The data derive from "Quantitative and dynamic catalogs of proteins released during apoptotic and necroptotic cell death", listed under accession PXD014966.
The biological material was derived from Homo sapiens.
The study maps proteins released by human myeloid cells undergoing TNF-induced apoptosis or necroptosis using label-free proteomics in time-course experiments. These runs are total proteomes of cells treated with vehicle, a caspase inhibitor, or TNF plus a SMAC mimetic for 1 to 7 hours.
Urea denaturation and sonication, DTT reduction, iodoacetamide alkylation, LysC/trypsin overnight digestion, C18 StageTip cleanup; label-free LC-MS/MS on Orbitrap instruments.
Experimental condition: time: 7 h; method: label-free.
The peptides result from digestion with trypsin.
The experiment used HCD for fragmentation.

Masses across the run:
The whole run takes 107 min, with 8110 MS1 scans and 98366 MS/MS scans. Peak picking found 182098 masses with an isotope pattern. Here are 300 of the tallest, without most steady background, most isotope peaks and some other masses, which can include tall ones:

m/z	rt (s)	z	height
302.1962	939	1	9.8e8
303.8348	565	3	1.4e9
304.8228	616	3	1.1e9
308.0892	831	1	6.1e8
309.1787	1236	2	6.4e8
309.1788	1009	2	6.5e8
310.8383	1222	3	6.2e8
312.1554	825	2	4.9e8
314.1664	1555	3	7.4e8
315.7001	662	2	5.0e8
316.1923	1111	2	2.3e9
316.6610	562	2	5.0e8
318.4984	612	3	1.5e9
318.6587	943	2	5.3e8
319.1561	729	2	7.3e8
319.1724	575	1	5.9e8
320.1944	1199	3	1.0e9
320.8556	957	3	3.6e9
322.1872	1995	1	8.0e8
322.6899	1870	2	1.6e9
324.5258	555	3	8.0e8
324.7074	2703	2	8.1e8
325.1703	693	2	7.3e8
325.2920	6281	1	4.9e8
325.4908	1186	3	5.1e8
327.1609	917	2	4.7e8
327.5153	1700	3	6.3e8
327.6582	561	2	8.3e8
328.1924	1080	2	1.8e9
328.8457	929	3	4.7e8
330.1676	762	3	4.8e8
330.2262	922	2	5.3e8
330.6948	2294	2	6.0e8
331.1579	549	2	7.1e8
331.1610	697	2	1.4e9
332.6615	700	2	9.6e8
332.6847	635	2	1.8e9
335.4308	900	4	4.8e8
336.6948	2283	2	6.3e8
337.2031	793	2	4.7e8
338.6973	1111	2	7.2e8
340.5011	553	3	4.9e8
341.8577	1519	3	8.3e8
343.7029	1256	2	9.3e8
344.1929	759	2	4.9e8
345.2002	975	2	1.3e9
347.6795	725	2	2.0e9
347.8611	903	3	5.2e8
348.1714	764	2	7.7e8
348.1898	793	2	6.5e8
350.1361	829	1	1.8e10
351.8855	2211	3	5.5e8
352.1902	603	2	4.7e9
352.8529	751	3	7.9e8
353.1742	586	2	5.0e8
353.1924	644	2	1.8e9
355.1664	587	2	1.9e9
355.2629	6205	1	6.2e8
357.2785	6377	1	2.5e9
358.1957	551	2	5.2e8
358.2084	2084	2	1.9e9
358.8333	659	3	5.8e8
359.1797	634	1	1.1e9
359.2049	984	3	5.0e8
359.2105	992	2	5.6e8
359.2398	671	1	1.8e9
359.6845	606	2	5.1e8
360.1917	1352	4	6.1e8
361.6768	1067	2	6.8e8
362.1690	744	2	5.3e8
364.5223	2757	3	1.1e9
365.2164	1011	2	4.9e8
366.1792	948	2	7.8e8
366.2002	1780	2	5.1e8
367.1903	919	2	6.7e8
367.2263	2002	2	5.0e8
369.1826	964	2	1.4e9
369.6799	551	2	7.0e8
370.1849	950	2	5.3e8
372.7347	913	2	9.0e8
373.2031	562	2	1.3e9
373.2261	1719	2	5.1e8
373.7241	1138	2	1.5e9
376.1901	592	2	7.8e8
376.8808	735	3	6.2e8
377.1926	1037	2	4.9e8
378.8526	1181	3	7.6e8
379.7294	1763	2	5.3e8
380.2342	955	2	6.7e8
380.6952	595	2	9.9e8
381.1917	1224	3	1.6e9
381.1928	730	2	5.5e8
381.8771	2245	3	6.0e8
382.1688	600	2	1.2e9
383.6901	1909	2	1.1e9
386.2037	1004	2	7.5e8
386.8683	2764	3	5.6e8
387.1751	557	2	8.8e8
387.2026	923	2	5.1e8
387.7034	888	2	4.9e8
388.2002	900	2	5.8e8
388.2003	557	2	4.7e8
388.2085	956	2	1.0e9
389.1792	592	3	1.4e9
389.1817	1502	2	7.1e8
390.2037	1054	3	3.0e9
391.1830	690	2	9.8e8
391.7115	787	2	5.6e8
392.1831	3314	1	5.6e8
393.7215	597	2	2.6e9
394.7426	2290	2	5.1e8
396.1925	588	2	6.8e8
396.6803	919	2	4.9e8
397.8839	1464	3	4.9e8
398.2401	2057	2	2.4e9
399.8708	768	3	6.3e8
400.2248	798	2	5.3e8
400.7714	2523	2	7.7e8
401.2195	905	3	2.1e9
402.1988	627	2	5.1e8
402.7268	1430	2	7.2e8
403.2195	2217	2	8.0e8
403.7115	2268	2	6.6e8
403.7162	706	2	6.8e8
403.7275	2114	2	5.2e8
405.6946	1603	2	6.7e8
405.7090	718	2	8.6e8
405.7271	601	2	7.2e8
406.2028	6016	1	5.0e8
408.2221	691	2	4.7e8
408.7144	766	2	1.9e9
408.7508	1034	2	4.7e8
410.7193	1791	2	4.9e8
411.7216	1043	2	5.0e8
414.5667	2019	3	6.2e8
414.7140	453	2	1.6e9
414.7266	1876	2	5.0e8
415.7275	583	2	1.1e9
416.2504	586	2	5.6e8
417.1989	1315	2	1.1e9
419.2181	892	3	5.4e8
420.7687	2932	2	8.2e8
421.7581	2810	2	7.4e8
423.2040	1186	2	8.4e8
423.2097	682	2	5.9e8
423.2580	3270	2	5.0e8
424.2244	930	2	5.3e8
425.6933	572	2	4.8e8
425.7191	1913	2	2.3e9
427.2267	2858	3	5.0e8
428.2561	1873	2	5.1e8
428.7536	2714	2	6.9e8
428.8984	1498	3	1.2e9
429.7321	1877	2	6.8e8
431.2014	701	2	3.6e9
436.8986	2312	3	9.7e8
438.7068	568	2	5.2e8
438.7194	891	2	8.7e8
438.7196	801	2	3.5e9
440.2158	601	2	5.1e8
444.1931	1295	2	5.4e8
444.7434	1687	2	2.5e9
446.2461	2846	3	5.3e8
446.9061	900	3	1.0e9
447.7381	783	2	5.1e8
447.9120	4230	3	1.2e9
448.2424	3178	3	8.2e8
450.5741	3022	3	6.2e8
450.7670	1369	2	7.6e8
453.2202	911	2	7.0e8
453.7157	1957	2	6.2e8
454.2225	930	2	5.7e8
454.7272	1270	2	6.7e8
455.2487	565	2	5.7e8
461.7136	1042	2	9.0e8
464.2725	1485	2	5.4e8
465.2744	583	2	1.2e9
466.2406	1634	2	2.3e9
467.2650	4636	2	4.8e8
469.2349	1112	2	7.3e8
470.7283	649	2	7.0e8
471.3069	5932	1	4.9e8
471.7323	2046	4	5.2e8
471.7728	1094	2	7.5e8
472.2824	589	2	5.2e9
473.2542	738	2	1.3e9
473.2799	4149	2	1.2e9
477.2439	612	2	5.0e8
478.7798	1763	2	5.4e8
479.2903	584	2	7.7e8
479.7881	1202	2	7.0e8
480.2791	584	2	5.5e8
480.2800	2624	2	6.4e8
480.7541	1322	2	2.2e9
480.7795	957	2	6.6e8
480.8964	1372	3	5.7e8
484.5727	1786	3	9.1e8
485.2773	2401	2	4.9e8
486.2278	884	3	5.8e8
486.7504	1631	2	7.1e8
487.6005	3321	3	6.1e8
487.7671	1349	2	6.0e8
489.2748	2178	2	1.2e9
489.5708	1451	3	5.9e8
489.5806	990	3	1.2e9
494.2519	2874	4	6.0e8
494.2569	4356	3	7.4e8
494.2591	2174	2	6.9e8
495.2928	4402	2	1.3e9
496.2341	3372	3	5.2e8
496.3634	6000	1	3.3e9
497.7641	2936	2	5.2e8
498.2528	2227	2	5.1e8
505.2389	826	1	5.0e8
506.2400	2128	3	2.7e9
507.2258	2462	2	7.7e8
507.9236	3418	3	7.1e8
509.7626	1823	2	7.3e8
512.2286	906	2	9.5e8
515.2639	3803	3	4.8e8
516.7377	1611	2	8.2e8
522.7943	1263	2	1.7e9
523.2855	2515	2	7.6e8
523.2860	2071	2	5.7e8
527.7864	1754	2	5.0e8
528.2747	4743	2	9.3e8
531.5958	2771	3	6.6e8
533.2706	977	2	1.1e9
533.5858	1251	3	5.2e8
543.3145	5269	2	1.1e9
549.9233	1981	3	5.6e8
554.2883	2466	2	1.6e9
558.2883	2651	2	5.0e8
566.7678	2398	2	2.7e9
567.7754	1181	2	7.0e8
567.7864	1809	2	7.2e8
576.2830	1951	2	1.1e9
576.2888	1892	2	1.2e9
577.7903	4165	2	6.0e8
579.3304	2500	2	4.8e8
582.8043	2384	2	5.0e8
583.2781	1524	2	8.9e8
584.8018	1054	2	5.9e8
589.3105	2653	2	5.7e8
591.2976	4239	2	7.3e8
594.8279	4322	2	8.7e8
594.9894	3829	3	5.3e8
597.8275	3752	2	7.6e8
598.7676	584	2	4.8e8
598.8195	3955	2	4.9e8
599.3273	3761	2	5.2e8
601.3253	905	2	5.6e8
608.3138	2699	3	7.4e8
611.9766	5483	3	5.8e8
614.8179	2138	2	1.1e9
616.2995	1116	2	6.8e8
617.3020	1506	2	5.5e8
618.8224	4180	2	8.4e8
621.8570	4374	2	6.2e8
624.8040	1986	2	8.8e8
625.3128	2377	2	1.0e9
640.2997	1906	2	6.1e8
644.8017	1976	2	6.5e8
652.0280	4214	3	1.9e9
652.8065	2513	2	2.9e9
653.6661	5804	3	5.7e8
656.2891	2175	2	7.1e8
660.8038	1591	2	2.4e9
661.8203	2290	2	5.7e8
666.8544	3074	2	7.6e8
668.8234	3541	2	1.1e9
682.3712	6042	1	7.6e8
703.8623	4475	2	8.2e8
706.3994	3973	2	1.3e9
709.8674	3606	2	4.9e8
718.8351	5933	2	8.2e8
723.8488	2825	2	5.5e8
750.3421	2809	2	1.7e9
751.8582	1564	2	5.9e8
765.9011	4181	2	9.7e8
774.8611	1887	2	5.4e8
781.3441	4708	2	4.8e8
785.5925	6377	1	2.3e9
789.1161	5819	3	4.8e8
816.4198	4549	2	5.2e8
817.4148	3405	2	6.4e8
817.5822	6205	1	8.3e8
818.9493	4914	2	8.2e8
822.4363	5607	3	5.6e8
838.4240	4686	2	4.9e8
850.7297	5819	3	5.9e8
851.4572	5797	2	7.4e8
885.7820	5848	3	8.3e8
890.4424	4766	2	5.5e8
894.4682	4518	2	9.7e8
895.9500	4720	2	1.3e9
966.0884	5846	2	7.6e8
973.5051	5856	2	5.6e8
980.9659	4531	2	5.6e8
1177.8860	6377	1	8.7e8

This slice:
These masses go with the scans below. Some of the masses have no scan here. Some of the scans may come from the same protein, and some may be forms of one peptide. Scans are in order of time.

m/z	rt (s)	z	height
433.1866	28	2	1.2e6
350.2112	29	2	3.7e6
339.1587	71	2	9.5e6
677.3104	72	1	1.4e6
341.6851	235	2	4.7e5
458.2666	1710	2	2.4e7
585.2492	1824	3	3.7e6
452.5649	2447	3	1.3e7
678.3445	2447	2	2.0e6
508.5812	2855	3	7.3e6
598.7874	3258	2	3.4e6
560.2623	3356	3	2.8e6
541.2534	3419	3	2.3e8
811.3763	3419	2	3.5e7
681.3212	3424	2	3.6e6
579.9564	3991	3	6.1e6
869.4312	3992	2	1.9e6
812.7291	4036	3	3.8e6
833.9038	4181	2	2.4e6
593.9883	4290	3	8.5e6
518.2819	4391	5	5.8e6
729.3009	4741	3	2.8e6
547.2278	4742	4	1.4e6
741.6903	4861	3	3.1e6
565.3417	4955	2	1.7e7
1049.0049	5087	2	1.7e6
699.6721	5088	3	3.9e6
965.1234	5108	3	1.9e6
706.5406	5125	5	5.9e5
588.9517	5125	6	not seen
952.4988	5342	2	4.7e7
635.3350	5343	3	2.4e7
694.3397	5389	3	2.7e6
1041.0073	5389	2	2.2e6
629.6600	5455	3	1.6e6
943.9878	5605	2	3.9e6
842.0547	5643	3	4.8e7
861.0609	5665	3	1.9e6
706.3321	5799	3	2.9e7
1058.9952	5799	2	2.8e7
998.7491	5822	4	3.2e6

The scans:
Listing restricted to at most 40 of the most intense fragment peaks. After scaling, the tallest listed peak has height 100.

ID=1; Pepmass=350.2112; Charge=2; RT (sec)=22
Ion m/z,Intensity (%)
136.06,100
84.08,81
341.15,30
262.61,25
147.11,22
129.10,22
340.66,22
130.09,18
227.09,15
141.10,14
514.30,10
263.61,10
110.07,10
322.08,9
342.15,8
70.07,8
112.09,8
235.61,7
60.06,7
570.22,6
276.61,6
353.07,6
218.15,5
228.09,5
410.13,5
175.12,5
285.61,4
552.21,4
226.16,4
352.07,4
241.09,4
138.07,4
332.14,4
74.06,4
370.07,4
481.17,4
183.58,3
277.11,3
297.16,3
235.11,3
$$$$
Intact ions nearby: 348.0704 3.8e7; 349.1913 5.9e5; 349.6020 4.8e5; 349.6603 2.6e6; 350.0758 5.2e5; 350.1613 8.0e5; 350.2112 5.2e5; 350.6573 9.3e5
Annotated peaks: no assignments
ID: unknown

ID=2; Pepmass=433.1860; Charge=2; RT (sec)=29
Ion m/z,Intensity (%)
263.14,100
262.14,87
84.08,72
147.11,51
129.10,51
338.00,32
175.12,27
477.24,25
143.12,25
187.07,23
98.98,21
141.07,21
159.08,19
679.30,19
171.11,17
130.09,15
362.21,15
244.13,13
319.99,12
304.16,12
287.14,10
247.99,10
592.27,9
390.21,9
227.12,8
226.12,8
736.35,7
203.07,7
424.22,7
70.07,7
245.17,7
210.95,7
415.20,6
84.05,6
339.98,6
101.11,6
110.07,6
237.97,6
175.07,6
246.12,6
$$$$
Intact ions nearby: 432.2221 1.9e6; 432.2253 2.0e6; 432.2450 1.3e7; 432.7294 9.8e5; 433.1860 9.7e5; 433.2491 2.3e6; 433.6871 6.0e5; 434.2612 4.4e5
Annotated peaks: immonium Q-NH3 (84.05), a2 (159.08), y1 (175.12), b2 (187.07), y3 (390.21), y4 (477.24), y5 (592.27), y6 (679.30)
ID: ADSDSSQR (prob. 99%)
From: Rho guanine nucleotide exchange factor 2 (ARHGEF2, Q92974)

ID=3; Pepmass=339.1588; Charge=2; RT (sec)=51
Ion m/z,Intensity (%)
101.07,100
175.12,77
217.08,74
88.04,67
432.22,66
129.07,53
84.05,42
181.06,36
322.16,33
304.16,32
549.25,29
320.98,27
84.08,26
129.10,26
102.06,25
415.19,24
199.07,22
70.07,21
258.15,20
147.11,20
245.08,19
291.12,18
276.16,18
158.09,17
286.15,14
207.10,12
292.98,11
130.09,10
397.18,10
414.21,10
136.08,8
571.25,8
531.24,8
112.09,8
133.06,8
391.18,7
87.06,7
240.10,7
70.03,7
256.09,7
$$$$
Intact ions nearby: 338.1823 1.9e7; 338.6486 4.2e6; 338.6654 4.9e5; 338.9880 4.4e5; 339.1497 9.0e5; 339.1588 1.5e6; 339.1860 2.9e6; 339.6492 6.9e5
Annotated peaks: immonium E-H2O (84.05), immonium K-NH3 (84.08), immonium D (88.04), a2 (101.07), immonium E (102.06), b2 (129.07), y1-H2O (129.10), y1-NH3 (130.09), y1 (147.11), a3 (158.09), y2-H2O (258.15), y2 (276.16), y3 (391.18), y5-H2O (531.24), y5 (549.25)
ID: GAGTDEK (prob. 95%)
From: Annexin A6 (ANXA6, P08133)

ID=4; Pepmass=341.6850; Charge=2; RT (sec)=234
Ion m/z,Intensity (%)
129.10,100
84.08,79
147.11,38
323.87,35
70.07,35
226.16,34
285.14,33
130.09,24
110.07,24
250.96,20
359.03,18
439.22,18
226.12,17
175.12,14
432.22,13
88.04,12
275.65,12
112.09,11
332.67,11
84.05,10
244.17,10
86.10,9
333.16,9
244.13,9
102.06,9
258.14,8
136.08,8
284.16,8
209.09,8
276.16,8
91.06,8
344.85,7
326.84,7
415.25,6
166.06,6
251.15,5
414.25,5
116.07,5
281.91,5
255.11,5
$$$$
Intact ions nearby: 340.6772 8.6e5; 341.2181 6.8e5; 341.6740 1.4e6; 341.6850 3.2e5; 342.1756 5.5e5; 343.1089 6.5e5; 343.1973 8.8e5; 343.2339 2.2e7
Annotated peaks: no assignments
ID: unassigned

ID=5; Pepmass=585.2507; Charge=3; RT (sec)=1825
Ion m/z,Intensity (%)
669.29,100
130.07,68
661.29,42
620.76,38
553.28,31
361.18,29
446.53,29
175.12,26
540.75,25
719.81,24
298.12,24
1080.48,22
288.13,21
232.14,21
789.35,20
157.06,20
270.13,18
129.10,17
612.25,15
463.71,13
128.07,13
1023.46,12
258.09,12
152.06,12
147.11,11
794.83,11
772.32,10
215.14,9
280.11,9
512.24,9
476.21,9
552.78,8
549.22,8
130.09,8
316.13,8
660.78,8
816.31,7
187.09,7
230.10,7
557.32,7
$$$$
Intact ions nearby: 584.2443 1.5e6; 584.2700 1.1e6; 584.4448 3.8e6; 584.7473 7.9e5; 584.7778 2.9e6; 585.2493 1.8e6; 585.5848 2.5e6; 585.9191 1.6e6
Annotated peaks: y1 (175.12), y4-NH3²⁺ (230.10), y2 (232.14), int. PC[Carbamidomethyl] (258.09), a2 (288.13), b2-H2O (298.12), b2 (316.13), y3 (361.18), y12³⁺ (446.53), y8²⁺ (463.71), y4 (476.21), y9²⁺ (512.24), y10²⁺ (540.75), int. PC[Carbamidomethyl]GPH (549.22), y11-NH3²⁺ (612.25), y11²⁺ (620.76), y12-NH3²⁺ (660.78), y6 (661.29), y12²⁺ (669.29), y13²⁺ (719.81), y7-NH3 (772.32), y7 (789.35), y9 (1023.46), y10 (1080.48)
ID: EWTPC[Carbamidomethyl]GPHQGQDEGR (prob. 99%)
From: Sterile alpha motif domain-containing protein 1 (SAMD1, Q6SPF0)

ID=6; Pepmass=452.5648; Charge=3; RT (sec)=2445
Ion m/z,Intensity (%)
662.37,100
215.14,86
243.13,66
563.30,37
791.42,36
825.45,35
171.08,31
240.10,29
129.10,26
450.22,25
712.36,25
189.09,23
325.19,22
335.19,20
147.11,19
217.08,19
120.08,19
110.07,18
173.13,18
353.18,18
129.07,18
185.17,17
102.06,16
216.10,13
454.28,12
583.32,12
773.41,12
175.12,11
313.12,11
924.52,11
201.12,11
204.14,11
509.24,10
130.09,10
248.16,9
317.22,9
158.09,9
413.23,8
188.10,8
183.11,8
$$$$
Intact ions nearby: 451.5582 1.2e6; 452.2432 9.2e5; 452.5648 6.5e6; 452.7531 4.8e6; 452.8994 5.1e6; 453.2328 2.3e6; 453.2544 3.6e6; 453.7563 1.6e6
Annotated peaks: immonium E (102.06), immonium H (110.07), y1-H2O (129.10), y1-NH3 (130.09), y1 (147.11), a2 (189.09), y2 (204.14), b2 (217.08), b3-H2O (313.12), y3 (317.22), y7²⁺ (413.23), y4 (454.28), int. IEEH (509.24), y5 (583.32), y6 (712.36), y7 (825.45), y8 (924.52)
ID: TDNTVIEEHLGK (prob. 99%)
From: Ribosomal protein uL30-like (RPL7L1, Q6DKI1)

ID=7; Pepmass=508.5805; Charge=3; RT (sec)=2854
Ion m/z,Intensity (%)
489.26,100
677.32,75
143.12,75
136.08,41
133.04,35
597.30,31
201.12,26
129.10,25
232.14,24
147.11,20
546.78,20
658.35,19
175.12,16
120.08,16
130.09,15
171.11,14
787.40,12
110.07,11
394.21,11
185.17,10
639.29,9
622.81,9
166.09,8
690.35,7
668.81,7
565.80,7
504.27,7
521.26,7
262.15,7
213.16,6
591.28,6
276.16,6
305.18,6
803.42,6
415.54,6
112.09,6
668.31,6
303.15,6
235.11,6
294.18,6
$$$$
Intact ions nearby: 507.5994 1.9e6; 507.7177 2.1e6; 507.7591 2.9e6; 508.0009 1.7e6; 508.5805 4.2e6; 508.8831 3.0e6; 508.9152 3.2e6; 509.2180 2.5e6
Annotated peaks: immonium R-NH3 (112.09), immonium C(cam) (133.04), immonium Y (136.08), a2 (143.12), b2 (171.11), y1 (175.12), int. SL (201.12), y2 (232.14), a3 (303.15), y8²⁺ (489.26), y9²⁺ (546.78), y10²⁺ (597.30), y6 (658.35), y11-H2O²⁺ (668.31), y11-NH3²⁺ (668.81), y11²⁺ (677.32)
ID: GLC[Carbamidomethyl]TDYRPSLEGR (prob. 99%)
From: Vacuolar protein sorting-associated protein 11 homolog (VPS11, Q9H270)

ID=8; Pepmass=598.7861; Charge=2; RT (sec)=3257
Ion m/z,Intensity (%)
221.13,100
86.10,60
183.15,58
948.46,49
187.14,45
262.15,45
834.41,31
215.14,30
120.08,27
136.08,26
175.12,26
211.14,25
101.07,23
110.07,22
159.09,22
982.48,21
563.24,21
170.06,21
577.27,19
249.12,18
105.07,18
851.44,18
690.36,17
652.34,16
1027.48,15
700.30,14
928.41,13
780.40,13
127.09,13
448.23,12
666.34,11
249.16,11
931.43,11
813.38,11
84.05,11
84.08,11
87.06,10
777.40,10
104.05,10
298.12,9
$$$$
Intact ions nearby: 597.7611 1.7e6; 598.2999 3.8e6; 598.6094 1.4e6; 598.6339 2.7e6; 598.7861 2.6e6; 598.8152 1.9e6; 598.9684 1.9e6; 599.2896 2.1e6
Annotated peaks: immonium E-H2O (84.05), immonium L/I (86.10), immonium N (87.06), immonium F (120.08), y1 (175.12), a2 (221.13), b2 (249.12), y3 (448.23), y4 (577.27), y5 (690.36), y6 (777.40), y7 (834.41), y8-NH3 (931.43), y8 (948.46)
ID: TFNGSIELC[Carbamidomethyl]R (prob. 90%)
From: Rho guanine nucleotide exchange factor 2 (ARHGEF2, Q92974)

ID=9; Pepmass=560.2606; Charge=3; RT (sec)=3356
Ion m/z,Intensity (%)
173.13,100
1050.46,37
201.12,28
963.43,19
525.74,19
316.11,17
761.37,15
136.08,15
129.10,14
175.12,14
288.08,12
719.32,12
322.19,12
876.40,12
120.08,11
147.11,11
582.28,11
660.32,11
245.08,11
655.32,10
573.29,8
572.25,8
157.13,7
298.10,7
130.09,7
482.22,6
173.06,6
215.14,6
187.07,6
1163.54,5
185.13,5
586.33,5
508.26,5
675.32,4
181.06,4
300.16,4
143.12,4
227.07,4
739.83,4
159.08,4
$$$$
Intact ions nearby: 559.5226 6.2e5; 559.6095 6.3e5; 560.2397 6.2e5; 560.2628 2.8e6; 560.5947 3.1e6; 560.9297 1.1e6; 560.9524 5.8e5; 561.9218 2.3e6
Annotated peaks: immonium F (120.08), int. AL-CO (157.13), int. DA-CO (159.08), a2 (173.13), y1 (175.12), int. AL (185.13), int. DA (187.07), b2 (201.12), int. ED-H2O (227.07), int. ED (245.08), int. EDA-H2O (298.10), int. DAL (300.16), int. EDA (316.11), y2 (322.19), y8²⁺ (482.22), y9²⁺ (525.74), y4 (573.29), y10²⁺ (582.28), y5 (660.32), y13²⁺ (739.83), y6 (761.37), y7 (876.40), y8 (963.43), y9 (1050.46), y10 (1163.54)
ID: SLEDALSSDTSGH[Carbamidomethyl]FR (prob. 75%)
From: Annexin A6 (ANXA6, P08133), if the peptide is right

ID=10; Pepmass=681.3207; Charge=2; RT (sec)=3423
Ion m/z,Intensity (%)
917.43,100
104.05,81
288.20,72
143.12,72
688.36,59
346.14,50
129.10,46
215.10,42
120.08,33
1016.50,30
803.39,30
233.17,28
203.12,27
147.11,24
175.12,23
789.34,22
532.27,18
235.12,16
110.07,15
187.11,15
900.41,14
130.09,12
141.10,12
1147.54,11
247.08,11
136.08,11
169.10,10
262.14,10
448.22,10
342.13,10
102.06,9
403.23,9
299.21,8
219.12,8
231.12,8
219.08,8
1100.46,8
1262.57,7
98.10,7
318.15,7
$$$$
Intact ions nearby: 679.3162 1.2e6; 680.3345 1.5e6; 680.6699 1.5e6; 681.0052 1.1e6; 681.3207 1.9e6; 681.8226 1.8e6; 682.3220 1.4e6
Annotated peaks: immonium E (102.06), immonium M (104.05), y1 (175.12), a2 (187.11), int. MV-CO (203.12), b2 (215.10), int. DM-CO (219.08), int. MV (231.12), int. DM (247.08), y2 (288.20), a3 (318.15), b3 (346.14), y3 (403.23), y4 (532.27), y6 (688.36), y7 (803.39), y8-NH3 (900.41), y8 (917.43), y9 (1016.50), y10 (1147.54), y11 (1262.57)
ID: VDMVNDGVEDLR (prob. 99%)
From: Glutathione S-transferase P (GSTP1, P09211)

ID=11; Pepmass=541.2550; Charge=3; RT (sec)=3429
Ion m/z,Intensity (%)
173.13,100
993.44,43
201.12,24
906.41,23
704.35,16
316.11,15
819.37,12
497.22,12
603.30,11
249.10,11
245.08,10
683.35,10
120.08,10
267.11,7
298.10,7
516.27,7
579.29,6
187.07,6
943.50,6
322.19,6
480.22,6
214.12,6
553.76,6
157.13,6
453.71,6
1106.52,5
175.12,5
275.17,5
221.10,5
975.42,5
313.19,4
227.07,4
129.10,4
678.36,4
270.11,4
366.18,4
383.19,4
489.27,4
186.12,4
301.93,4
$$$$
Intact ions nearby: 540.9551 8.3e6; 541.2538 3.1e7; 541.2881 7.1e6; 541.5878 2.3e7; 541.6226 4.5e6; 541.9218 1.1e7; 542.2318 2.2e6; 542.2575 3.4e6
Annotated peaks: immonium F (120.08), a2 (173.13), y1 (175.12), int. DA (187.07), b2 (201.12), int. ED-H2O (227.07), int. ED (245.08), int. EDA-H2O (298.10), int. EDA (316.11), y2 (322.19), y8²⁺ (453.71), y9²⁺ (497.22), y4 (516.27), y10²⁺ (553.76), y5 (603.30), y6 (704.35), y7 (819.37), y8 (906.41), y9-H2O (975.42), y9 (993.44), y10 (1106.52)
ID: SLEDALSSDTSGHFR (prob. 99%)
From: Annexin A6 (ANXA6, P08133)

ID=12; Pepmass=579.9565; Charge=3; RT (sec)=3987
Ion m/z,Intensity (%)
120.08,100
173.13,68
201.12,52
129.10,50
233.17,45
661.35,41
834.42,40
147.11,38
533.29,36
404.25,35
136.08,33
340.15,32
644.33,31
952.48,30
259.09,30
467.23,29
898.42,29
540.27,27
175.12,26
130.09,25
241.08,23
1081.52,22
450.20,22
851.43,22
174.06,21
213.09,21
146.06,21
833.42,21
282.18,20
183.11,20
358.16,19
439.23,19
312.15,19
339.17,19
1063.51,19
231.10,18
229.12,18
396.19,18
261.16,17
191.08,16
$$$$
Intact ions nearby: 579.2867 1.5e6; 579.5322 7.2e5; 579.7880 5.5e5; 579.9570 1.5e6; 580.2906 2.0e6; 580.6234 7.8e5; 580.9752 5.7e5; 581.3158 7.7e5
Annotated peaks: y1-H2O (129.10), y1-NH3 (130.09), y1 (147.11), int. VT-CO (173.13), int. VT-H2O (183.11), int. VT (201.12), int. EV (229.12), a2 (231.10), b2-H2O (241.08), b2 (259.09), b3-H2O (340.15), b3 (358.16), y4 (404.25), y5 (533.29), b5-H2O (540.27), y6-NH3 (644.33), y6 (661.35), y7-H2O (833.42), y7 (851.43), y8 (952.48), y9-H2O (1063.51), y9 (1081.52)
ID: EEVVTVETW[Trp->Kynurenin]QEGSLK (prob. 90%)
From: Glutathione S-transferase P (GSTP1, P09211)

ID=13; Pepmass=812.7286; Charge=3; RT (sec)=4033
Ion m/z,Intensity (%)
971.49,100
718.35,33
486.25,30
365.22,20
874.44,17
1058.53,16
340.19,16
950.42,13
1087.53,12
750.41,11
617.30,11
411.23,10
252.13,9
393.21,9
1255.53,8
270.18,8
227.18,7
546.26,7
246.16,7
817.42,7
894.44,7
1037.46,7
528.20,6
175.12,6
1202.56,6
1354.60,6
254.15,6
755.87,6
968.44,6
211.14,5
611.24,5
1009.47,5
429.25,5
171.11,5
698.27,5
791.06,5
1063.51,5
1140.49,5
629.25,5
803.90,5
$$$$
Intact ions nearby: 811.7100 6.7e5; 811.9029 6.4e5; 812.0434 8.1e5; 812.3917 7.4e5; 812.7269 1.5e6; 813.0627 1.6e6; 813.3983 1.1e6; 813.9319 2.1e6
Annotated peaks: y1 (175.12), int. LP (211.14), y2 (246.16), int. PGV (254.15), int. PLE (340.19), b4-H2O (393.21), b4 (411.23), y10²⁺ (486.25), int. PDSGGN (528.20), y5 (546.26), y6 (617.30), y7 (718.35), b7 (750.41), y8 (817.42), y9 (874.44), y10 (971.49), y11 (1058.53)
ID: EPALPLEPDSGGNTSPGVTANGEAR (prob. 90%)
From: Rho guanine nucleotide exchange factor 2 (ARHGEF2, Q92974)

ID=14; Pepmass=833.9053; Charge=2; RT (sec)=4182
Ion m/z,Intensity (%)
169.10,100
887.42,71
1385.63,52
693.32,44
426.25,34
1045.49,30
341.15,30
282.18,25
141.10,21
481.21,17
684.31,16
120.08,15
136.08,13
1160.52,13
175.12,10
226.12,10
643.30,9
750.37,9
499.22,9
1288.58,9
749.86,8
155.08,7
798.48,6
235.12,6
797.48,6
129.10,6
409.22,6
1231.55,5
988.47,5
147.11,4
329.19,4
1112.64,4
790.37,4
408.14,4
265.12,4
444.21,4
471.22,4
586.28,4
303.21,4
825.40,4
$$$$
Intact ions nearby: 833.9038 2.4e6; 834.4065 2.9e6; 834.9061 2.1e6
Annotated peaks: immonium F (120.08), a2 (141.10), int. PG (155.08), b2 (169.10), y1 (175.12), int. PGA (226.12), b3 (282.18), y3 (329.19), int. PGAD (341.15), y4-NH3 (409.22), y4 (426.25), y8²⁺ (444.21), int. PGADGT (499.22), y5 (586.28), y6 (643.30), y14-H2O²⁺ (684.31), y14²⁺ (693.32), y15²⁺ (749.86), y15²⁺ M+1 (750.37), y7 (790.37), y8 (887.42), y9 (988.47), y10 (1045.49), y11 (1160.52), y12 (1231.55), y13 (1288.58), y14 (1385.63)
ID: PALPGADGTPFGC[Carbamidomethyl]PPGR (prob. 99%)
From: Sterile alpha motif domain-containing protein 1 (SAMD1, Q6SPF0)

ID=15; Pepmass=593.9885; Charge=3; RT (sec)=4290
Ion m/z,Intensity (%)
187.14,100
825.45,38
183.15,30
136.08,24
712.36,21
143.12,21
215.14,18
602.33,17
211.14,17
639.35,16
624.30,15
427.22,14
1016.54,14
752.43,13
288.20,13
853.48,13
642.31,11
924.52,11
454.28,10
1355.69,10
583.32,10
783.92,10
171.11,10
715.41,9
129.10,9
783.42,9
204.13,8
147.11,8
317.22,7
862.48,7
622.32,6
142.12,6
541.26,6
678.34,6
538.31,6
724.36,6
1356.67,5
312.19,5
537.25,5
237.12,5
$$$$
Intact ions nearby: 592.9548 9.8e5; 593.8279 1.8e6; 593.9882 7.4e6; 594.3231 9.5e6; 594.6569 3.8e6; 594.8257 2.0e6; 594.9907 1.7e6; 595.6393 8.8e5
Relative to scan 6, this peptide measures about 424.27 Da heavier. Shared peaks include that scan's y1, y2, y3, y4, y5, y6, y7 and y8.
Annotated peaks: y1-H2O (129.10), int. LG-CO (143.12), y1 (147.11), int. LG (171.11), int. IP-CO (183.15), a2 (187.14), y2 (204.13), int. IP (211.14), b2 (215.14), b3 (312.19), y3 (317.22), y4 (454.28), int. PLTDN (541.26), y5 (583.32), int. PLTDNT (642.31), y12²⁺ (678.34), y6 (712.36), y14²⁺ (783.42), y14²⁺ M+1 (783.92), y7 (825.45), y8 (924.52), y12 (1355.69)
ID: TIPLTDNTVIEEHLGK (prob. 99%)
From: Ribosomal protein uL30-like (RPL7L1, Q6DKI1)

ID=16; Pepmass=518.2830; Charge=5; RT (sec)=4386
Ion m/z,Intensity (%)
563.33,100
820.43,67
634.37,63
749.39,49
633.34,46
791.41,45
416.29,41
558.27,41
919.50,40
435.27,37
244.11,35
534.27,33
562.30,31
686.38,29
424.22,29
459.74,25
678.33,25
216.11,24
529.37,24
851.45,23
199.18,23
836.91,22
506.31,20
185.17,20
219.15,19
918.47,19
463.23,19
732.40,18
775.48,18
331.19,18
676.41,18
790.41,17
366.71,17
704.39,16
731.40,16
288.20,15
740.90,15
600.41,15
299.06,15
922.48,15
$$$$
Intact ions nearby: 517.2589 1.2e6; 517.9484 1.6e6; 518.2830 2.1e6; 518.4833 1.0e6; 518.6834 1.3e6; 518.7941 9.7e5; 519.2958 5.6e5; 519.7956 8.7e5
Annotated peaks: a2 (199.18), y4 (416.29), y5 (529.37), b14³⁺ (558.27), b5-NH3 (562.30), y6 (600.41), b14²⁺ (836.91), y15²⁺ (851.45)
ID: ILQHSHGIEEERQDLTTALGLVK (prob. 60%)
From: Rho guanine nucleotide exchange factor 2 (ARHGEF2, Q92974), if the peptide is right
Probably mixed in: APVEHVVADAGAFLR (3+), giving y2 (288.20), y3 (435.27), b5 (534.27), y5 (563.33), b6 (633.34), y6 (634.37), b7 (732.40), y7 (749.39), y8 (820.43), b9 (918.47), y9 (919.50)

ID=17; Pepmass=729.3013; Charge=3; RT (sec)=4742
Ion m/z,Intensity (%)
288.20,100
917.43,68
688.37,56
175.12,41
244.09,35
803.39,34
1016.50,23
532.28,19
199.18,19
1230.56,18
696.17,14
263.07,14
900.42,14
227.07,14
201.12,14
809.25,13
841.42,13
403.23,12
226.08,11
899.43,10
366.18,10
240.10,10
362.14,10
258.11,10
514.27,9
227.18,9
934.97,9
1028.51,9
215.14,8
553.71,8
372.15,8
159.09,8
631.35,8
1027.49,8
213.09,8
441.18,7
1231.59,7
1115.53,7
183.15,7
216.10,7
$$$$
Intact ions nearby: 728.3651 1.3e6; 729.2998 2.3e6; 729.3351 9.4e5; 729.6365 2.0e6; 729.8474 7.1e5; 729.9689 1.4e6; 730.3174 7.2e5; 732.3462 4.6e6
Against scan 10, this peptide measures about 824.26 Da heavier. Recurring here: scan 10's y1, y2, y3, y4, y6, y7, y8 and y9.
Annotated peaks: y1 (175.12), a2 (216.10), b2-H2O (226.08), b2-NH3 (227.07), b2 (244.09), int. DM[Oxidation] (263.07), y2 (288.20), int. VDM[Oxidation] (362.14), b3 (372.15), y3 (403.23), y4-H2O (514.27), y4 (532.28), y5 (631.35), y6 (688.37), y7 (803.39), y8-H2O (899.43), y8-NH3 (900.42), y8 (917.43), y9 (1016.50)
ID: DQQEAALVDM[Oxidation]VNDGVEDLR plus an iron(III) ion in place of three protons (+52.911 Da), site not determined (prob. 90%)
From: Glutathione S-transferase P (GSTP1, P09211)

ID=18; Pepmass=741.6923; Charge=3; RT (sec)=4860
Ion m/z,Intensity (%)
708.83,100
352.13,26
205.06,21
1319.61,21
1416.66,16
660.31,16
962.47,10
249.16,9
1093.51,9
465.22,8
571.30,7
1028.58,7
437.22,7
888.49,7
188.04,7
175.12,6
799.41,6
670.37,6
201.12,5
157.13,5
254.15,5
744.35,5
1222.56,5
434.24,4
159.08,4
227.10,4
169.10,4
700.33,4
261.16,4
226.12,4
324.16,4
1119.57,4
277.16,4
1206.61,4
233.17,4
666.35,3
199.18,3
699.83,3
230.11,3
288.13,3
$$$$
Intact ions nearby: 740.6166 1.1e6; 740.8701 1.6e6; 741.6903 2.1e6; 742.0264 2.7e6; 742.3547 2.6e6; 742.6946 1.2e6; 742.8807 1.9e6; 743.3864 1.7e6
Annotated peaks: int. SA (159.08), int. AP (169.10), y1 (175.12), int. IS (201.12), b2 (205.06), int. PE (227.10), int. SAA (230.11), int. FL-CO (233.17), int. FL (261.16), b3-CH4SO (288.13), int. PPE (324.16), b3 (352.13), y4 (434.24), a4 (437.22), b4 (465.22), y5 (571.30), y11²⁺ (660.31), y6 (670.37), y12-H2O²⁺ (699.83), y12-NH3²⁺ (700.33), y12²⁺ (708.83), y13²⁺ (744.35), y7 (799.41), y8 (962.47), y9 (1093.51), y10 (1222.56), y11 (1319.61), y12 (1416.66)
ID: GM[Oxidation]FLISAAPPEMYEVHTASR (prob. 99%)
From: Rho guanine nucleotide exchange factor 2 (ARHGEF2, Q92974)

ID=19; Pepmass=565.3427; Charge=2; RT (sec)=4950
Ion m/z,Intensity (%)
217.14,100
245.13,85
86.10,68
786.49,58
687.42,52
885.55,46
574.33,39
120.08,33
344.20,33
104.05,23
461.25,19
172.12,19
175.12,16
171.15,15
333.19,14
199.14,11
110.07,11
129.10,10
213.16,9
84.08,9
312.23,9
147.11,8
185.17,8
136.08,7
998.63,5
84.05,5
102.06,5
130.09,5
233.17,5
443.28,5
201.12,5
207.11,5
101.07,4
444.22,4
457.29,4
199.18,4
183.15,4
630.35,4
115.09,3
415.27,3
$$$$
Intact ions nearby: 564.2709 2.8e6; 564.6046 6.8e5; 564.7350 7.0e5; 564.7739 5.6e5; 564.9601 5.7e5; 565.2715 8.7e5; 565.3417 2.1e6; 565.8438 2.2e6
Annotated peaks: immonium Q-NH3 (84.05), immonium L/I (86.10), immonium Q (101.07), immonium M (104.05), int. VV-CO (171.15), y1 (175.12), int. LV-CO (185.17), int. VV (199.14), int. LV (213.16), a2 (217.14), b2 (245.13), int. LVV (312.23), y3 (333.19), b3 (344.20), y4-NH3 (444.22), y4 (461.25), y5 (574.33), y6 (687.42), y7 (786.49), y8 (885.55), y9 (998.63)
ID: MLVVLLQGTR (prob. 99%)
From: Annexin A6 (ANXA6, P08133)

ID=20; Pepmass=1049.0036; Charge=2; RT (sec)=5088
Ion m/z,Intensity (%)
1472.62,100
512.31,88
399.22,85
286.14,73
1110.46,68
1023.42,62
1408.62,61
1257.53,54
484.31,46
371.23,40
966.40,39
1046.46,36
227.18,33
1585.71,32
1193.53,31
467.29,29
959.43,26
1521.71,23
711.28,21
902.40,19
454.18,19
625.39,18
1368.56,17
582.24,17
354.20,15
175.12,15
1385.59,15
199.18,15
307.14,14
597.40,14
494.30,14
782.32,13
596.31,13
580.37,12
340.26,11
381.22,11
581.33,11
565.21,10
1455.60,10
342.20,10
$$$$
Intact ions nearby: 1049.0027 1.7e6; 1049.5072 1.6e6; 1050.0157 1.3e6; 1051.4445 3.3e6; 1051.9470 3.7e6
Annotated peaks: int. LL-CO (199.18), int. LL (227.18), b3 (286.14), y2 (307.14), int. LLI (340.26), int. DLL (342.20), a4 (371.23), b4-H2O (381.22), b4 (399.22), y3 (454.18), a5 (484.31), b5-H2O (494.30), b5 (512.31), y4-NH3 (565.21), y4 (582.24), a6 (597.40), b6 (625.39), y5 (711.28), y6 (782.32), y8-CH4SO (902.40), y9-CH4SO (959.43), y8 (966.40), y9 (1023.42), y10-CH4SO (1046.46), y10 (1110.46), y11-CH4SO (1193.53), y11 (1257.53), y12-NH3 (1368.56), y12 (1385.59), y13-CH4SO (1408.62), y13-NH3 (1455.60), y13 (1472.62), y14-CH4SO (1521.71), y14 (1585.71)
ID: LGDLLISQFSGPSAEQM[Oxidation]C[Carbamidomethyl]K (prob. 99%)
From: Rho guanine nucleotide exchange factor 2 (ARHGEF2, Q92974)

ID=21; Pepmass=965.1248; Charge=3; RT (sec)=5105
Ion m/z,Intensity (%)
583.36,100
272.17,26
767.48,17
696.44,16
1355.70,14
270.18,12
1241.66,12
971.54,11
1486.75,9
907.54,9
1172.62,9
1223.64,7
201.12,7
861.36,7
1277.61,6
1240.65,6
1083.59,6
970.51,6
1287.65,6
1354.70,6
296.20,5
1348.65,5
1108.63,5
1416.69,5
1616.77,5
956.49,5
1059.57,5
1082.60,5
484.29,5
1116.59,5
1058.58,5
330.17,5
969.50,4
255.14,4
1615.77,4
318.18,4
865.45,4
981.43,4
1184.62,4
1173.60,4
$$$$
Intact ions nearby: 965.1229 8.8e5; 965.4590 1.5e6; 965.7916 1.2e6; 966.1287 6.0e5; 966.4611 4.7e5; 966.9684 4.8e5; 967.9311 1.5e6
Annotated peaks: y2-NH3 (255.14), b3 (270.18), y2 (272.17), int. GLF (318.18), y5 (583.36), y6 (696.44), y7 (767.48), y9-CH4SO (907.54), y9 (971.54), b19-H2O²⁺ (981.43), y10 (1058.58), y12 (1172.62), y13-CH4SO (1223.64), b11 (1277.61), y13 (1287.65), b12 (1348.65), y14 (1416.69), y16 (1616.77)
ID: VGLFAEM[Oxidation]THFQAEEDGGSGM[Oxidation]ALPTLPR (prob. 90%)
From: Rho guanine nucleotide exchange factor 2 (ARHGEF2, Q92974)

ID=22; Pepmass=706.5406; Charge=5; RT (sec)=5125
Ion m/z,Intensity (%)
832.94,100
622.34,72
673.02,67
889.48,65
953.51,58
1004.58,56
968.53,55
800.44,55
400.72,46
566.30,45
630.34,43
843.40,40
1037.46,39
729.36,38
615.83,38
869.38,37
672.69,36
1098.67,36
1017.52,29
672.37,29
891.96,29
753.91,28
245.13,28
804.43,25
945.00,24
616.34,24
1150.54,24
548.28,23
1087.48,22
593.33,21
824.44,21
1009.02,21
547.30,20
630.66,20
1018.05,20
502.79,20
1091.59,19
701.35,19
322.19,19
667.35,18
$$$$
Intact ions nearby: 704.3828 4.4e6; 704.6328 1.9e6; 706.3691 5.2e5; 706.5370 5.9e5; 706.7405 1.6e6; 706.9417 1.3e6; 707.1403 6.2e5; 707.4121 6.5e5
Annotated peaks: y9²⁺ (547.30), b5-H2O (548.28), b5 (566.30), y15³⁺ (593.33), y10²⁺ (615.83), y5 (622.34), y11²⁺ (672.37), b6 (729.36), y12²⁺ (753.91), y13²⁺ (804.43), y14²⁺ (832.94), b7 (843.40), y15²⁺ (889.48), y16-NH3²⁺ (945.00), y16²⁺ (953.51), y17-NH3²⁺ (1009.02), b9 (1087.48)
ID: LHDSLYNEDC[Carbamidomethyl]TFQQLGTYIHSIRDPVHNR (prob. 99%)
From: Anaphase-promoting complex subunit 1 (ANAPC1, Q9H1A4)

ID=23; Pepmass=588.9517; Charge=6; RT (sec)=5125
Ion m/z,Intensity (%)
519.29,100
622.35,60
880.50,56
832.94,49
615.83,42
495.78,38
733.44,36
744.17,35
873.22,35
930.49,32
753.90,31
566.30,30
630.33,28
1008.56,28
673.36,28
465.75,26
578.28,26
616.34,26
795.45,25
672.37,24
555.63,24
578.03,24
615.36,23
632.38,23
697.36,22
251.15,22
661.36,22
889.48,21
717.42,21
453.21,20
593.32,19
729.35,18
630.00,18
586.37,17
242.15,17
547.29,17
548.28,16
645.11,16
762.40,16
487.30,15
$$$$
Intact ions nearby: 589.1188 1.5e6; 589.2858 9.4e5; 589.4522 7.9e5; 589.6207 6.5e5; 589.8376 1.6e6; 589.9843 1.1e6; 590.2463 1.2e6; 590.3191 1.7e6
Same neutral mass as scan 22, at another charge and at about the same time. The peaks in common include scan 22's b6, y5, y10²⁺, y11²⁺, y12²⁺, y14²⁺, y15²⁺ and y15³⁺.
Annotated peaks: b2 (251.15), b4 (453.21), b5-H2O (548.28), y14³⁺ (555.63), b5 (566.30), y15³⁺ (593.32), y10²⁺ (615.83), y5 (622.35), y11²⁺ (672.37), b6 (729.35), y12²⁺ (753.90), y14²⁺ (832.94), y15²⁺ (889.48)
ID: LHDSLYNEDC[Carbamidomethyl]TFQQLGTYIHSIRDPVHNR (prob. 90%)
From: Anaphase-promoting complex subunit 1 (ANAPC1, Q9H1A4)
Probably mixed in: AVQFFVQALR (2+), giving y4 (487.30), y5 (586.37), y6 (733.44), y7 (880.50)

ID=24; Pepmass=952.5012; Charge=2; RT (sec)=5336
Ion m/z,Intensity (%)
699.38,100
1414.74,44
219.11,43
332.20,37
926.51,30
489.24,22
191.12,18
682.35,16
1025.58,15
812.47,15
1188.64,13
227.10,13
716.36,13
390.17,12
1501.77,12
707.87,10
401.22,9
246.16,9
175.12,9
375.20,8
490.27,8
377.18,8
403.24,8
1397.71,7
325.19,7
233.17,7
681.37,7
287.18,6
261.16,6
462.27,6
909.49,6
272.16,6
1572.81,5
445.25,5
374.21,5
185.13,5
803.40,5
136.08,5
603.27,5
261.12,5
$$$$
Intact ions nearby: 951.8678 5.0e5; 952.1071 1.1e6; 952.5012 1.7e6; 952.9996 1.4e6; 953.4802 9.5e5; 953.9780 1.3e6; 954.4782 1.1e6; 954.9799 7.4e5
Annotated peaks: immonium Y (136.08), int. LA (185.13), a2 (191.12), b2 (219.11), int. PE (227.10), int. FL-CO (233.17), int. FL (261.16), int. LAS (272.16), int. NLP (325.19), b3 (332.20), y4 (375.20), int. YVN (377.18), int. PEY (390.17), b4 (403.24), a5 (462.27), y5 (489.24), b5 (490.27), y7-NH3 (682.35), y7 (699.38), y13²⁺ (707.87), b7 (716.36), y8 (812.47), y9-NH3 (909.49), y9 (926.51), y10 (1025.58), y11 (1188.64), y13-NH3 (1397.71), y13 (1414.74), y14 (1501.77), y15 (1572.81)
ID: AFLASPEYVNLPINGNGK (prob. 99%)
From: Glutathione S-transferase P (GSTP1, P09211)

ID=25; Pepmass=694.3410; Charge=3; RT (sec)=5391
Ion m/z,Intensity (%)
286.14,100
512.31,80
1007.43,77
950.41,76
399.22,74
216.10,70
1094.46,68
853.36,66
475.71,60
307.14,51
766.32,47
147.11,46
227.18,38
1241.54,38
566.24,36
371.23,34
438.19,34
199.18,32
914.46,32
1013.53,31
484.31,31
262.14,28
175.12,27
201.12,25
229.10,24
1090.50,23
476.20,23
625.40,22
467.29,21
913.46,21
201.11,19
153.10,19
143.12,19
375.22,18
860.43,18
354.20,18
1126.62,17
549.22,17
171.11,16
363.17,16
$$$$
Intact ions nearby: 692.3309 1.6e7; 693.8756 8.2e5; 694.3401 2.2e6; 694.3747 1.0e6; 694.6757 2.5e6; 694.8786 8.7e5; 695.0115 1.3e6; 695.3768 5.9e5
Against scan 20, the neutral mass is about 15.99 Da lighter. Recurring here: that scan's b3, b4, b5 and y2. Moved by the same mass: that scan's y3 to 438.19, y4 to 566.24, y8 to 950.41, y9 to 1007.43, y10 to 1094.46.
Annotated peaks: a2 (143.12), y1 (147.11), b2-H2O (153.10), b2 (171.11), int. LL-CO (199.18), int. IS (201.12), int. SQ (216.10), int. LL (227.18), b3 (286.14), y2 (307.14), int. SQF (363.17), a4 (371.23), b4 (399.22), y3 (438.19), y8²⁺ (475.71), a5 (484.31), b5 (512.31), y4-NH3 (549.22), y4 (566.24), y7 (853.36), y8 (950.41), y9 (1007.43), y10 (1094.46)
ID: LGDLLISQFSGPSAEQMC[Carbamidomethyl]K (prob. 99%)
From: Rho guanine nucleotide exchange factor 2 (ARHGEF2, Q92974)

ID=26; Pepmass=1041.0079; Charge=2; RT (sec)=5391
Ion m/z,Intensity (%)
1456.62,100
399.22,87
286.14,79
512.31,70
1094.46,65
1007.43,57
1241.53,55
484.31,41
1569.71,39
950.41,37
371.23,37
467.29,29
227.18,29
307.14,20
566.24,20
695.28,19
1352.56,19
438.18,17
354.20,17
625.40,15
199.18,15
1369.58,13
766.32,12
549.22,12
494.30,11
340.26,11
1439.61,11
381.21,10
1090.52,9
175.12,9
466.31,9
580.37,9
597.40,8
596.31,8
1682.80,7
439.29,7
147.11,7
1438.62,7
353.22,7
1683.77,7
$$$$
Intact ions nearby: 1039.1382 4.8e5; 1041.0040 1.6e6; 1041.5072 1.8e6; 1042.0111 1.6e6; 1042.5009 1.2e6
The same neutral mass as scan 25, in a different charge state and at about the same time. The peaks in common include that scan's b5, y1, y2, y3, y4, y8, y9 and y10.
Annotated peaks: y1 (147.11), int. LL-CO (199.18), int. LL (227.18), b3 (286.14), y2 (307.14), int. LLI (340.26), a4 (371.23), b4-H2O (381.21), b4 (399.22), y3 (438.18), a5 (484.31), b5-H2O (494.30), b5 (512.31), y4-NH3 (549.22), y4 (566.24), a6 (597.40), b6 (625.40), y5 (695.28), y6 (766.32), y8 (950.41), y9 (1007.43), y10 (1094.46), y11 (1241.53), y12-NH3 (1352.56), y12 (1369.58), y13-H2O (1438.62), y13-NH3 (1439.61), y13 (1456.62), y14 (1569.71), y15 (1682.80)
ID: LGDLLISQFSGPSAEQMC[Carbamidomethyl]K (prob. 99%)
From: Rho guanine nucleotide exchange factor 2 (ARHGEF2, Q92974)

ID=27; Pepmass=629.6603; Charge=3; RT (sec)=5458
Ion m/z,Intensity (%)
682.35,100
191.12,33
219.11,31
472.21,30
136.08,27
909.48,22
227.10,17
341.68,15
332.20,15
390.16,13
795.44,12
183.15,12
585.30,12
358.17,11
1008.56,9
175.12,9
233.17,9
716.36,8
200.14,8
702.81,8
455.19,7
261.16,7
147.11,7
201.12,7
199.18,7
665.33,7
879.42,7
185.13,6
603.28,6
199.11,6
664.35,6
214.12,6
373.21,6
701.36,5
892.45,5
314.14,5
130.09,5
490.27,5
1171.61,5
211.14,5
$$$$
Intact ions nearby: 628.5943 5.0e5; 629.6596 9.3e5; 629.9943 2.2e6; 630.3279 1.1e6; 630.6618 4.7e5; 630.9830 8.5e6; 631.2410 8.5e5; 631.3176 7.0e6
Against scan 24, the neutral mass is about 17.03 Da lighter. Shared peaks include scan 24's b2, b3 and b7. Moved by the same mass: that scan's y4 to 358.17, y5 to 472.21, y7 to 682.35, y8 to 795.44, y9 to 909.48.
Annotated peaks: y1-NH3 (130.09), immonium Y (136.08), y1 (147.11), int. LP-CO (183.15), int. LA (185.13), a2 (191.12), int. PE-CO (199.11), int. LP (211.14), int. VN (214.12), b2 (219.11), int. PE (227.10), int. FL-CO (233.17), int. FL (261.16), int. SPE (314.14), b3 (332.20), y7²⁺ (341.68), y4 (358.17), int. PEY (390.16), y5-NH3 (455.19), y5 (472.21), y6 (585.30), int. PEYVN (603.28), y7-NH3 (665.33), y7 (682.35), b7 (716.36), y8 (795.44), b8 (879.42), y9-NH3 (892.45), y9 (909.48), y10 (1008.56), y11 (1171.61)
ID: AFLASPEYVNLPINGN[Ammonia-loss]GK (prob. 60%); else AFLASPEYVNLPIN[Ammonia-loss]GNGK (prob. 10%)
From: Glutathione S-transferase P (GSTP1, P09211), if the peptide is right

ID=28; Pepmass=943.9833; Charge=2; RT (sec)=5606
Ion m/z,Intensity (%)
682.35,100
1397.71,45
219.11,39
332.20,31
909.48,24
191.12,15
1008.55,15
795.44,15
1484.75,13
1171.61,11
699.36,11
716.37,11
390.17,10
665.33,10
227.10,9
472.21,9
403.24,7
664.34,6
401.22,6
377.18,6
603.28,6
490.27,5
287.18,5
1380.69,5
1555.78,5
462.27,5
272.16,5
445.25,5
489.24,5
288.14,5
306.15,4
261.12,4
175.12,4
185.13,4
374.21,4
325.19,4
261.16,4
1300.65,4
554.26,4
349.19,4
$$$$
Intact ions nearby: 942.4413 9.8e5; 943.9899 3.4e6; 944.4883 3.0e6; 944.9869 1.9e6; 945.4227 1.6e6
Annotated peaks: int. LA (185.13), a2 (191.12), b2 (219.11), int. PE (227.10), int. FL (261.16), int. LAS (272.16), int. NLP (325.19), b3 (332.20), int. YVN (377.18), int. PEY (390.17), b4 (403.24), a5 (462.27), int. PEYV (489.24), b5 (490.27), int. PEYVN (603.28), y7-NH3 (665.33), y7 (682.35), y13²⁺ (699.36), b7 (716.37), y8 (795.44), y9 (909.48), y10 (1008.55), y11 (1171.61), y12 (1300.65), y13-NH3 (1380.69), y13 (1397.71), y14 (1484.75), y15 (1555.78)
ID: AFLASPEYVNLPIN[Ammonia-loss]GNGK (prob. 35%); else AFLASPEYVNLPINGN[Ammonia-loss]GK (prob. 35%)
From: Glutathione S-transferase P (GSTP1, P09211), if the peptide is right

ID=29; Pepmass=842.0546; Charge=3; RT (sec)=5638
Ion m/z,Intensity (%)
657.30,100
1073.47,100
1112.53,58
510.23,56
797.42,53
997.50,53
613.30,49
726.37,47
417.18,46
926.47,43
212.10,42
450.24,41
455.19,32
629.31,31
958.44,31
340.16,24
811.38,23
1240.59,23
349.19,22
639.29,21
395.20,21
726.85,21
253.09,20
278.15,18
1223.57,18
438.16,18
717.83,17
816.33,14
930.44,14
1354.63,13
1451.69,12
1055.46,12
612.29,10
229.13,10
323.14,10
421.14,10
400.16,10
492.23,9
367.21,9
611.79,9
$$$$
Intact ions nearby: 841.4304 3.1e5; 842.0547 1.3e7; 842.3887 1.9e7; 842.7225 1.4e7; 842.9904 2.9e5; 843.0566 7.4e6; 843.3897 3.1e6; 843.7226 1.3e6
Annotated peaks: int. PN (212.10), int. HD (253.09), y2 (278.15), int. PNQ (340.16), y3 (349.19), a4 (367.21), b4 (395.20), int. HDF (400.16), int. DFPG (417.18), y4 (450.24), int. DPNQ (455.19), b5-H2O (492.23), b5 (510.23), y11-H2O²⁺ (611.79), y11-H2O²⁺ M+1 (612.29), y5 (613.30), a6 (629.31), b6-H2O (639.29), b6 (657.30), y13-NH3²⁺ (717.83), y7 (797.42), b8 (811.38), y8 (926.47), a9 (930.44), b9 (958.44), y9 (997.50), b10-H2O (1055.46), b10 (1073.47), y10 (1112.53), y11-NH3 (1223.57), y11 (1240.59), y12 (1354.63), y13 (1451.69)
ID: GSIHDFPGFDPNQDAEALYTAMK (prob. 99%)
From: Annexin A6 (ANXA6, P08133)

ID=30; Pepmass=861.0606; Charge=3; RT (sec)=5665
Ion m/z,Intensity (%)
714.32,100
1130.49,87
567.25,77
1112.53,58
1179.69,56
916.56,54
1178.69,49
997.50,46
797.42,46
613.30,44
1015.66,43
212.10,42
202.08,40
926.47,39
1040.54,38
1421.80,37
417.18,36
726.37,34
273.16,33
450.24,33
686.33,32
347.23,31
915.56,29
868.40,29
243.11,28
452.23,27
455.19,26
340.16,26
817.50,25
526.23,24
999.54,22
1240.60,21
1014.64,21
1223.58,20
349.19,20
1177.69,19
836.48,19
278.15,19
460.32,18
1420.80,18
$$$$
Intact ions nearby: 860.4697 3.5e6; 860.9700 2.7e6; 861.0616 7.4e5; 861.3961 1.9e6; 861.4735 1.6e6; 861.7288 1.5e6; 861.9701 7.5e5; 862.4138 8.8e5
Against scan 29, the neutral mass is about 57.02 Da heavier. Recurring here: scan 29's y3, y4, y5, y7, y8, y9, y10 and y11. Shifted by that mass: scan 29's b4 to 452.23, b5 to 567.25, b6 to 714.32, b8 to 868.40, b10 to 1130.49.
Annotated peaks: b2 (202.08), int. PN (212.10), int. NQ (243.11), y2 (278.15), int. PNQ (340.16), y3 (349.19), int. DFPG (417.18), y4 (450.24), b4 (452.23), int. DPNQ (455.19), int. PNQDA (526.23), b5 (567.25), y5 (613.30), a6 (686.33), b6 (714.32), y7 (797.42), b8 (868.40), y8 (926.47), y9 (997.50), y10 (1112.53), b10 (1130.49), y11-NH3 (1223.58), y11 (1240.60)
ID: [Carbamidomethyl]-GSIHDFPGFDPNQDAEALYTAMK (prob. 60%); else GSIH[Carbamidomethyl]DFPGFDPNQDAEALYTAMK (prob. 10%)
From: Annexin A6 (ANXA6, P08133), if the peptide is right

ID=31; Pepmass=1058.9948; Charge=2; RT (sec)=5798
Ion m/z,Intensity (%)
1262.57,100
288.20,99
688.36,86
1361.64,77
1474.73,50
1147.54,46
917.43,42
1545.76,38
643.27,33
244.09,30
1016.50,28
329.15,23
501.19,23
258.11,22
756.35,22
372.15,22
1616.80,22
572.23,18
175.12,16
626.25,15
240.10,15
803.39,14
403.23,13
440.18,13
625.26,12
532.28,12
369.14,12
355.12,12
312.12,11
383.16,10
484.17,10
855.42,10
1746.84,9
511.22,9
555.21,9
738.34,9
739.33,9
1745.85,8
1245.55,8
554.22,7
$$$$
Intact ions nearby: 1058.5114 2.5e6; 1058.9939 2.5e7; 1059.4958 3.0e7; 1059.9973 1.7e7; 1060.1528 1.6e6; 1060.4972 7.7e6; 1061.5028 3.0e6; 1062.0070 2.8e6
Relative to scan 10, this peptide measures about 755.35 Da heavier. Shared peaks include that scan's y3, y4, y6, y7, y8, y9, y10 and y11.
Annotated peaks: y1 (175.12), int. QE-H2O (240.10), b2 (244.09), int. QE (258.11), y2 (288.20), int. QEA (329.15), b3-NH3 (355.12), b3 (372.15), y3 (403.23), b4-NH3 (484.17), b4 (501.19), y4 (532.28), b5-H2O (554.22), b5-NH3 (555.21), b5 (572.23), b6-H2O (625.26), b6-NH3 (626.25), b6 (643.27), y6 (688.36), b7-H2O (738.34), b7-NH3 (739.33), b7 (756.35), y7 (803.39), b8 (855.42), y8 (917.43), y9 (1016.50), y10 (1147.54), y11-NH3 (1245.55), y11 (1262.57), y12 (1361.64), y13 (1474.73), y14 (1545.76), y15 (1616.80), y16 (1745.85), y16 M+1 (1746.84)
ID: DQQEAALVDMVNDGVEDLR (prob. 99%)
From: Glutathione S-transferase P (GSTP1, P09211)

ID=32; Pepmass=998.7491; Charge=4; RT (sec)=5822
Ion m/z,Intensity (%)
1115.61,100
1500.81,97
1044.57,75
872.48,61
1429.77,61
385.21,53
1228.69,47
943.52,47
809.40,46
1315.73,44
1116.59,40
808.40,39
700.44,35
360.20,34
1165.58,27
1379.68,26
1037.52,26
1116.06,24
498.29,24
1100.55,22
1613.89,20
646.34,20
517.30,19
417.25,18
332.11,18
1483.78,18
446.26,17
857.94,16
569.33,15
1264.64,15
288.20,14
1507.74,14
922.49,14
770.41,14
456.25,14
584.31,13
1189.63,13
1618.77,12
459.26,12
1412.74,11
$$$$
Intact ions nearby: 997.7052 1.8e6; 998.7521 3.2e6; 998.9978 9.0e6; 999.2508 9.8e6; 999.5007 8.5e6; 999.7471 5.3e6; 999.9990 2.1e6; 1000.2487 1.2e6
Annotated peaks: int. SED (332.11), b3 (360.20), y4 (446.26), int. DLVQ (456.25), b4 (459.26), y5 (517.30), y6 (646.34), b14²⁺ (808.40), y7 (809.40), b15²⁺ (857.94), y8 (922.49), y9 (1037.52), y10 (1165.58), y11 (1264.64), y12 (1379.68), y13 (1507.74), y14-NH3 (1618.77)
ID: M[Oxidation]LVVLLQGTREEDDVVSEDLVQQDVQDLYEAGELK (prob. 90%)
From: Annexin A6 (ANXA6, P08133)
Probably mixed in: AAELIANSLATAGDGLIELR (2+), giving y2 (288.20), b4 (385.21), y3 (417.25), b5 (498.29), b6 (569.33), y6 (700.44), b8 (770.41), y8 (872.48), y9 (943.52), y10 (1044.57), y11 (1115.61), y12 (1228.69), y13 (1315.73), y14 (1429.77), y15 (1500.81), y16 (1613.89)

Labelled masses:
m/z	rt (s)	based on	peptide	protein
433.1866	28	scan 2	ADSDSSQR	ARHGEF2
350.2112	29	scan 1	unassigned	-
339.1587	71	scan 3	GAGTDEK	ANXA6
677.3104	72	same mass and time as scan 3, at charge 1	GAGTDEK	ANXA6
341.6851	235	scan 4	unassigned	-
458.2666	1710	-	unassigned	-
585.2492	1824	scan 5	EWTPC[Carbamidomethyl]GPHQGQDEGR	SAMD1
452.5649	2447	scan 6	TDNTVIEEHLGK	RPL7L1
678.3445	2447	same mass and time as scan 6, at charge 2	TDNTVIEEHLGK	RPL7L1
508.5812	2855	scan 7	GLC[Carbamidomethyl]TDYRPSLEGR	VPS11
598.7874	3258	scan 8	TFNGSIELC[Carbamidomethyl]R	ARHGEF2
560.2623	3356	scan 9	SLEDALSSDTSGH[Carbamidomethyl]FR (uncertain)	ANXA6, if the peptide is right
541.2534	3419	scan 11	SLEDALSSDTSGHFR	ANXA6
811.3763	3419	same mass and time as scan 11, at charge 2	SLEDALSSDTSGHFR	ANXA6
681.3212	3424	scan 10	VDMVNDGVEDLR	GSTP1
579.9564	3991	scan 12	EEVVTVETW[Trp->Kynurenin]QEGSLK	GSTP1
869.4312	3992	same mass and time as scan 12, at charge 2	EEVVTVETW[Trp->Kynurenin]QEGSLK	GSTP1
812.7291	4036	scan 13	EPALPLEPDSGGNTSPGVTANGEAR	ARHGEF2
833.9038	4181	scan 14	PALPGADGTPFGC[Carbamidomethyl]PPGR	SAMD1
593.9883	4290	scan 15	TIPLTDNTVIEEHLGK	RPL7L1
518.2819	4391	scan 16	ILQHSHGIEEERQDLTTALGLVK (uncertain)	ARHGEF2, if the peptide is right
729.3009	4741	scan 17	DQQEAALVDM[Oxidation]VNDGVEDLR with an iron(III) ion in place of three protons (+52.911 Da); the site is not settled	GSTP1
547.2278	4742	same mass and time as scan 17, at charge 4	DQQEAALVDM[Oxidation]VNDGVEDLR, carrying an iron(III) ion in place of three protons (+52.911 Da) at an undetermined site	GSTP1
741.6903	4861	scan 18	GM[Oxidation]FLISAAPPEMYEVHTASR	ARHGEF2
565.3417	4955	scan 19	MLVVLLQGTR	ANXA6
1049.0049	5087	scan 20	LGDLLISQFSGPSAEQM[Oxidation]C[Carbamidomethyl]K	ARHGEF2
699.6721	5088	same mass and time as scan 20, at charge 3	LGDLLISQFSGPSAEQM[Oxidation]C[Carbamidomethyl]K	ARHGEF2
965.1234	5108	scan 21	VGLFAEM[Oxidation]THFQAEEDGGSGM[Oxidation]ALPTLPR	ARHGEF2
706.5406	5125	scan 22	LHDSLYNEDC[Carbamidomethyl]TFQQLGTYIHSIRDPVHNR	ANAPC1
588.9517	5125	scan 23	LHDSLYNEDC[Carbamidomethyl]TFQQLGTYIHSIRDPVHNR	ANAPC1
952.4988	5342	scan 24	AFLASPEYVNLPINGNGK	GSTP1
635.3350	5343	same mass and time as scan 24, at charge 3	AFLASPEYVNLPINGNGK	GSTP1
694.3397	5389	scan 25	LGDLLISQFSGPSAEQMC[Carbamidomethyl]K	ARHGEF2
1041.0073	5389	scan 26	LGDLLISQFSGPSAEQMC[Carbamidomethyl]K	ARHGEF2
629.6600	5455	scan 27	AFLASPEYVNLPINGN[Ammonia-loss]GK (uncertain)	GSTP1, if the peptide is right
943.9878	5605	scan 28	AFLASPEYVNLPIN[Ammonia-loss]GNGK (only a guess)	GSTP1, if the peptide is right
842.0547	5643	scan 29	GSIHDFPGFDPNQDAEALYTAMK	ANXA6
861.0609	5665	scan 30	[Carbamidomethyl]-GSIHDFPGFDPNQDAEALYTAMK (uncertain)	ANXA6, if the peptide is right
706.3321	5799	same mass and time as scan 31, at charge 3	DQQEAALVDMVNDGVEDLR	GSTP1
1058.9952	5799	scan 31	DQQEAALVDMVNDGVEDLR	GSTP1
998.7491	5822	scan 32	M[Oxidation]LVVLLQGTREEDDVVSEDLVQQDVQDLYEAGELK	ANXA6

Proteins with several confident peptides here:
- Scans 2, 8, 13, 18, 20, 21, 25 and 26: 6 peptides of Rho guanine nucleotide exchange factor 2 (ARHGEF2, Q92974). These scans cover residues 318-336, 537-556, 612-638 and 682-724 of its 986 residues. Scan 16 may belong here too.
- Scans 3, 11, 19, 29 and 32: 5 peptides of Annexin A6 (ANXA6, P08133). These scans cover residues 12-34, 157-191, 450-456 and 484-498 of its 673 residues. Scans 9 and 30 may belong here too.
- Scans 5 and 14: 2 peptides of Sterile alpha motif domain-containing protein 1 (SAMD1, Q6SPF0). These scans cover residues 379-393 and 436-452 of its 538 residues.
- Scans 6 and 15: 2 peptides of Ribosomal protein uL30-like (RPL7L1, Q6DKI1). These scans cover residues 173-188 of its 255 residues.
- Scans 10, 12, 17, 24 and 31: 4 peptides of Glutathione S-transferase P (GSTP1, P09211). These scans cover residues 31-45, 83-101 and 192-209 of its 210 residues. Scans 27 and 28 may belong here too.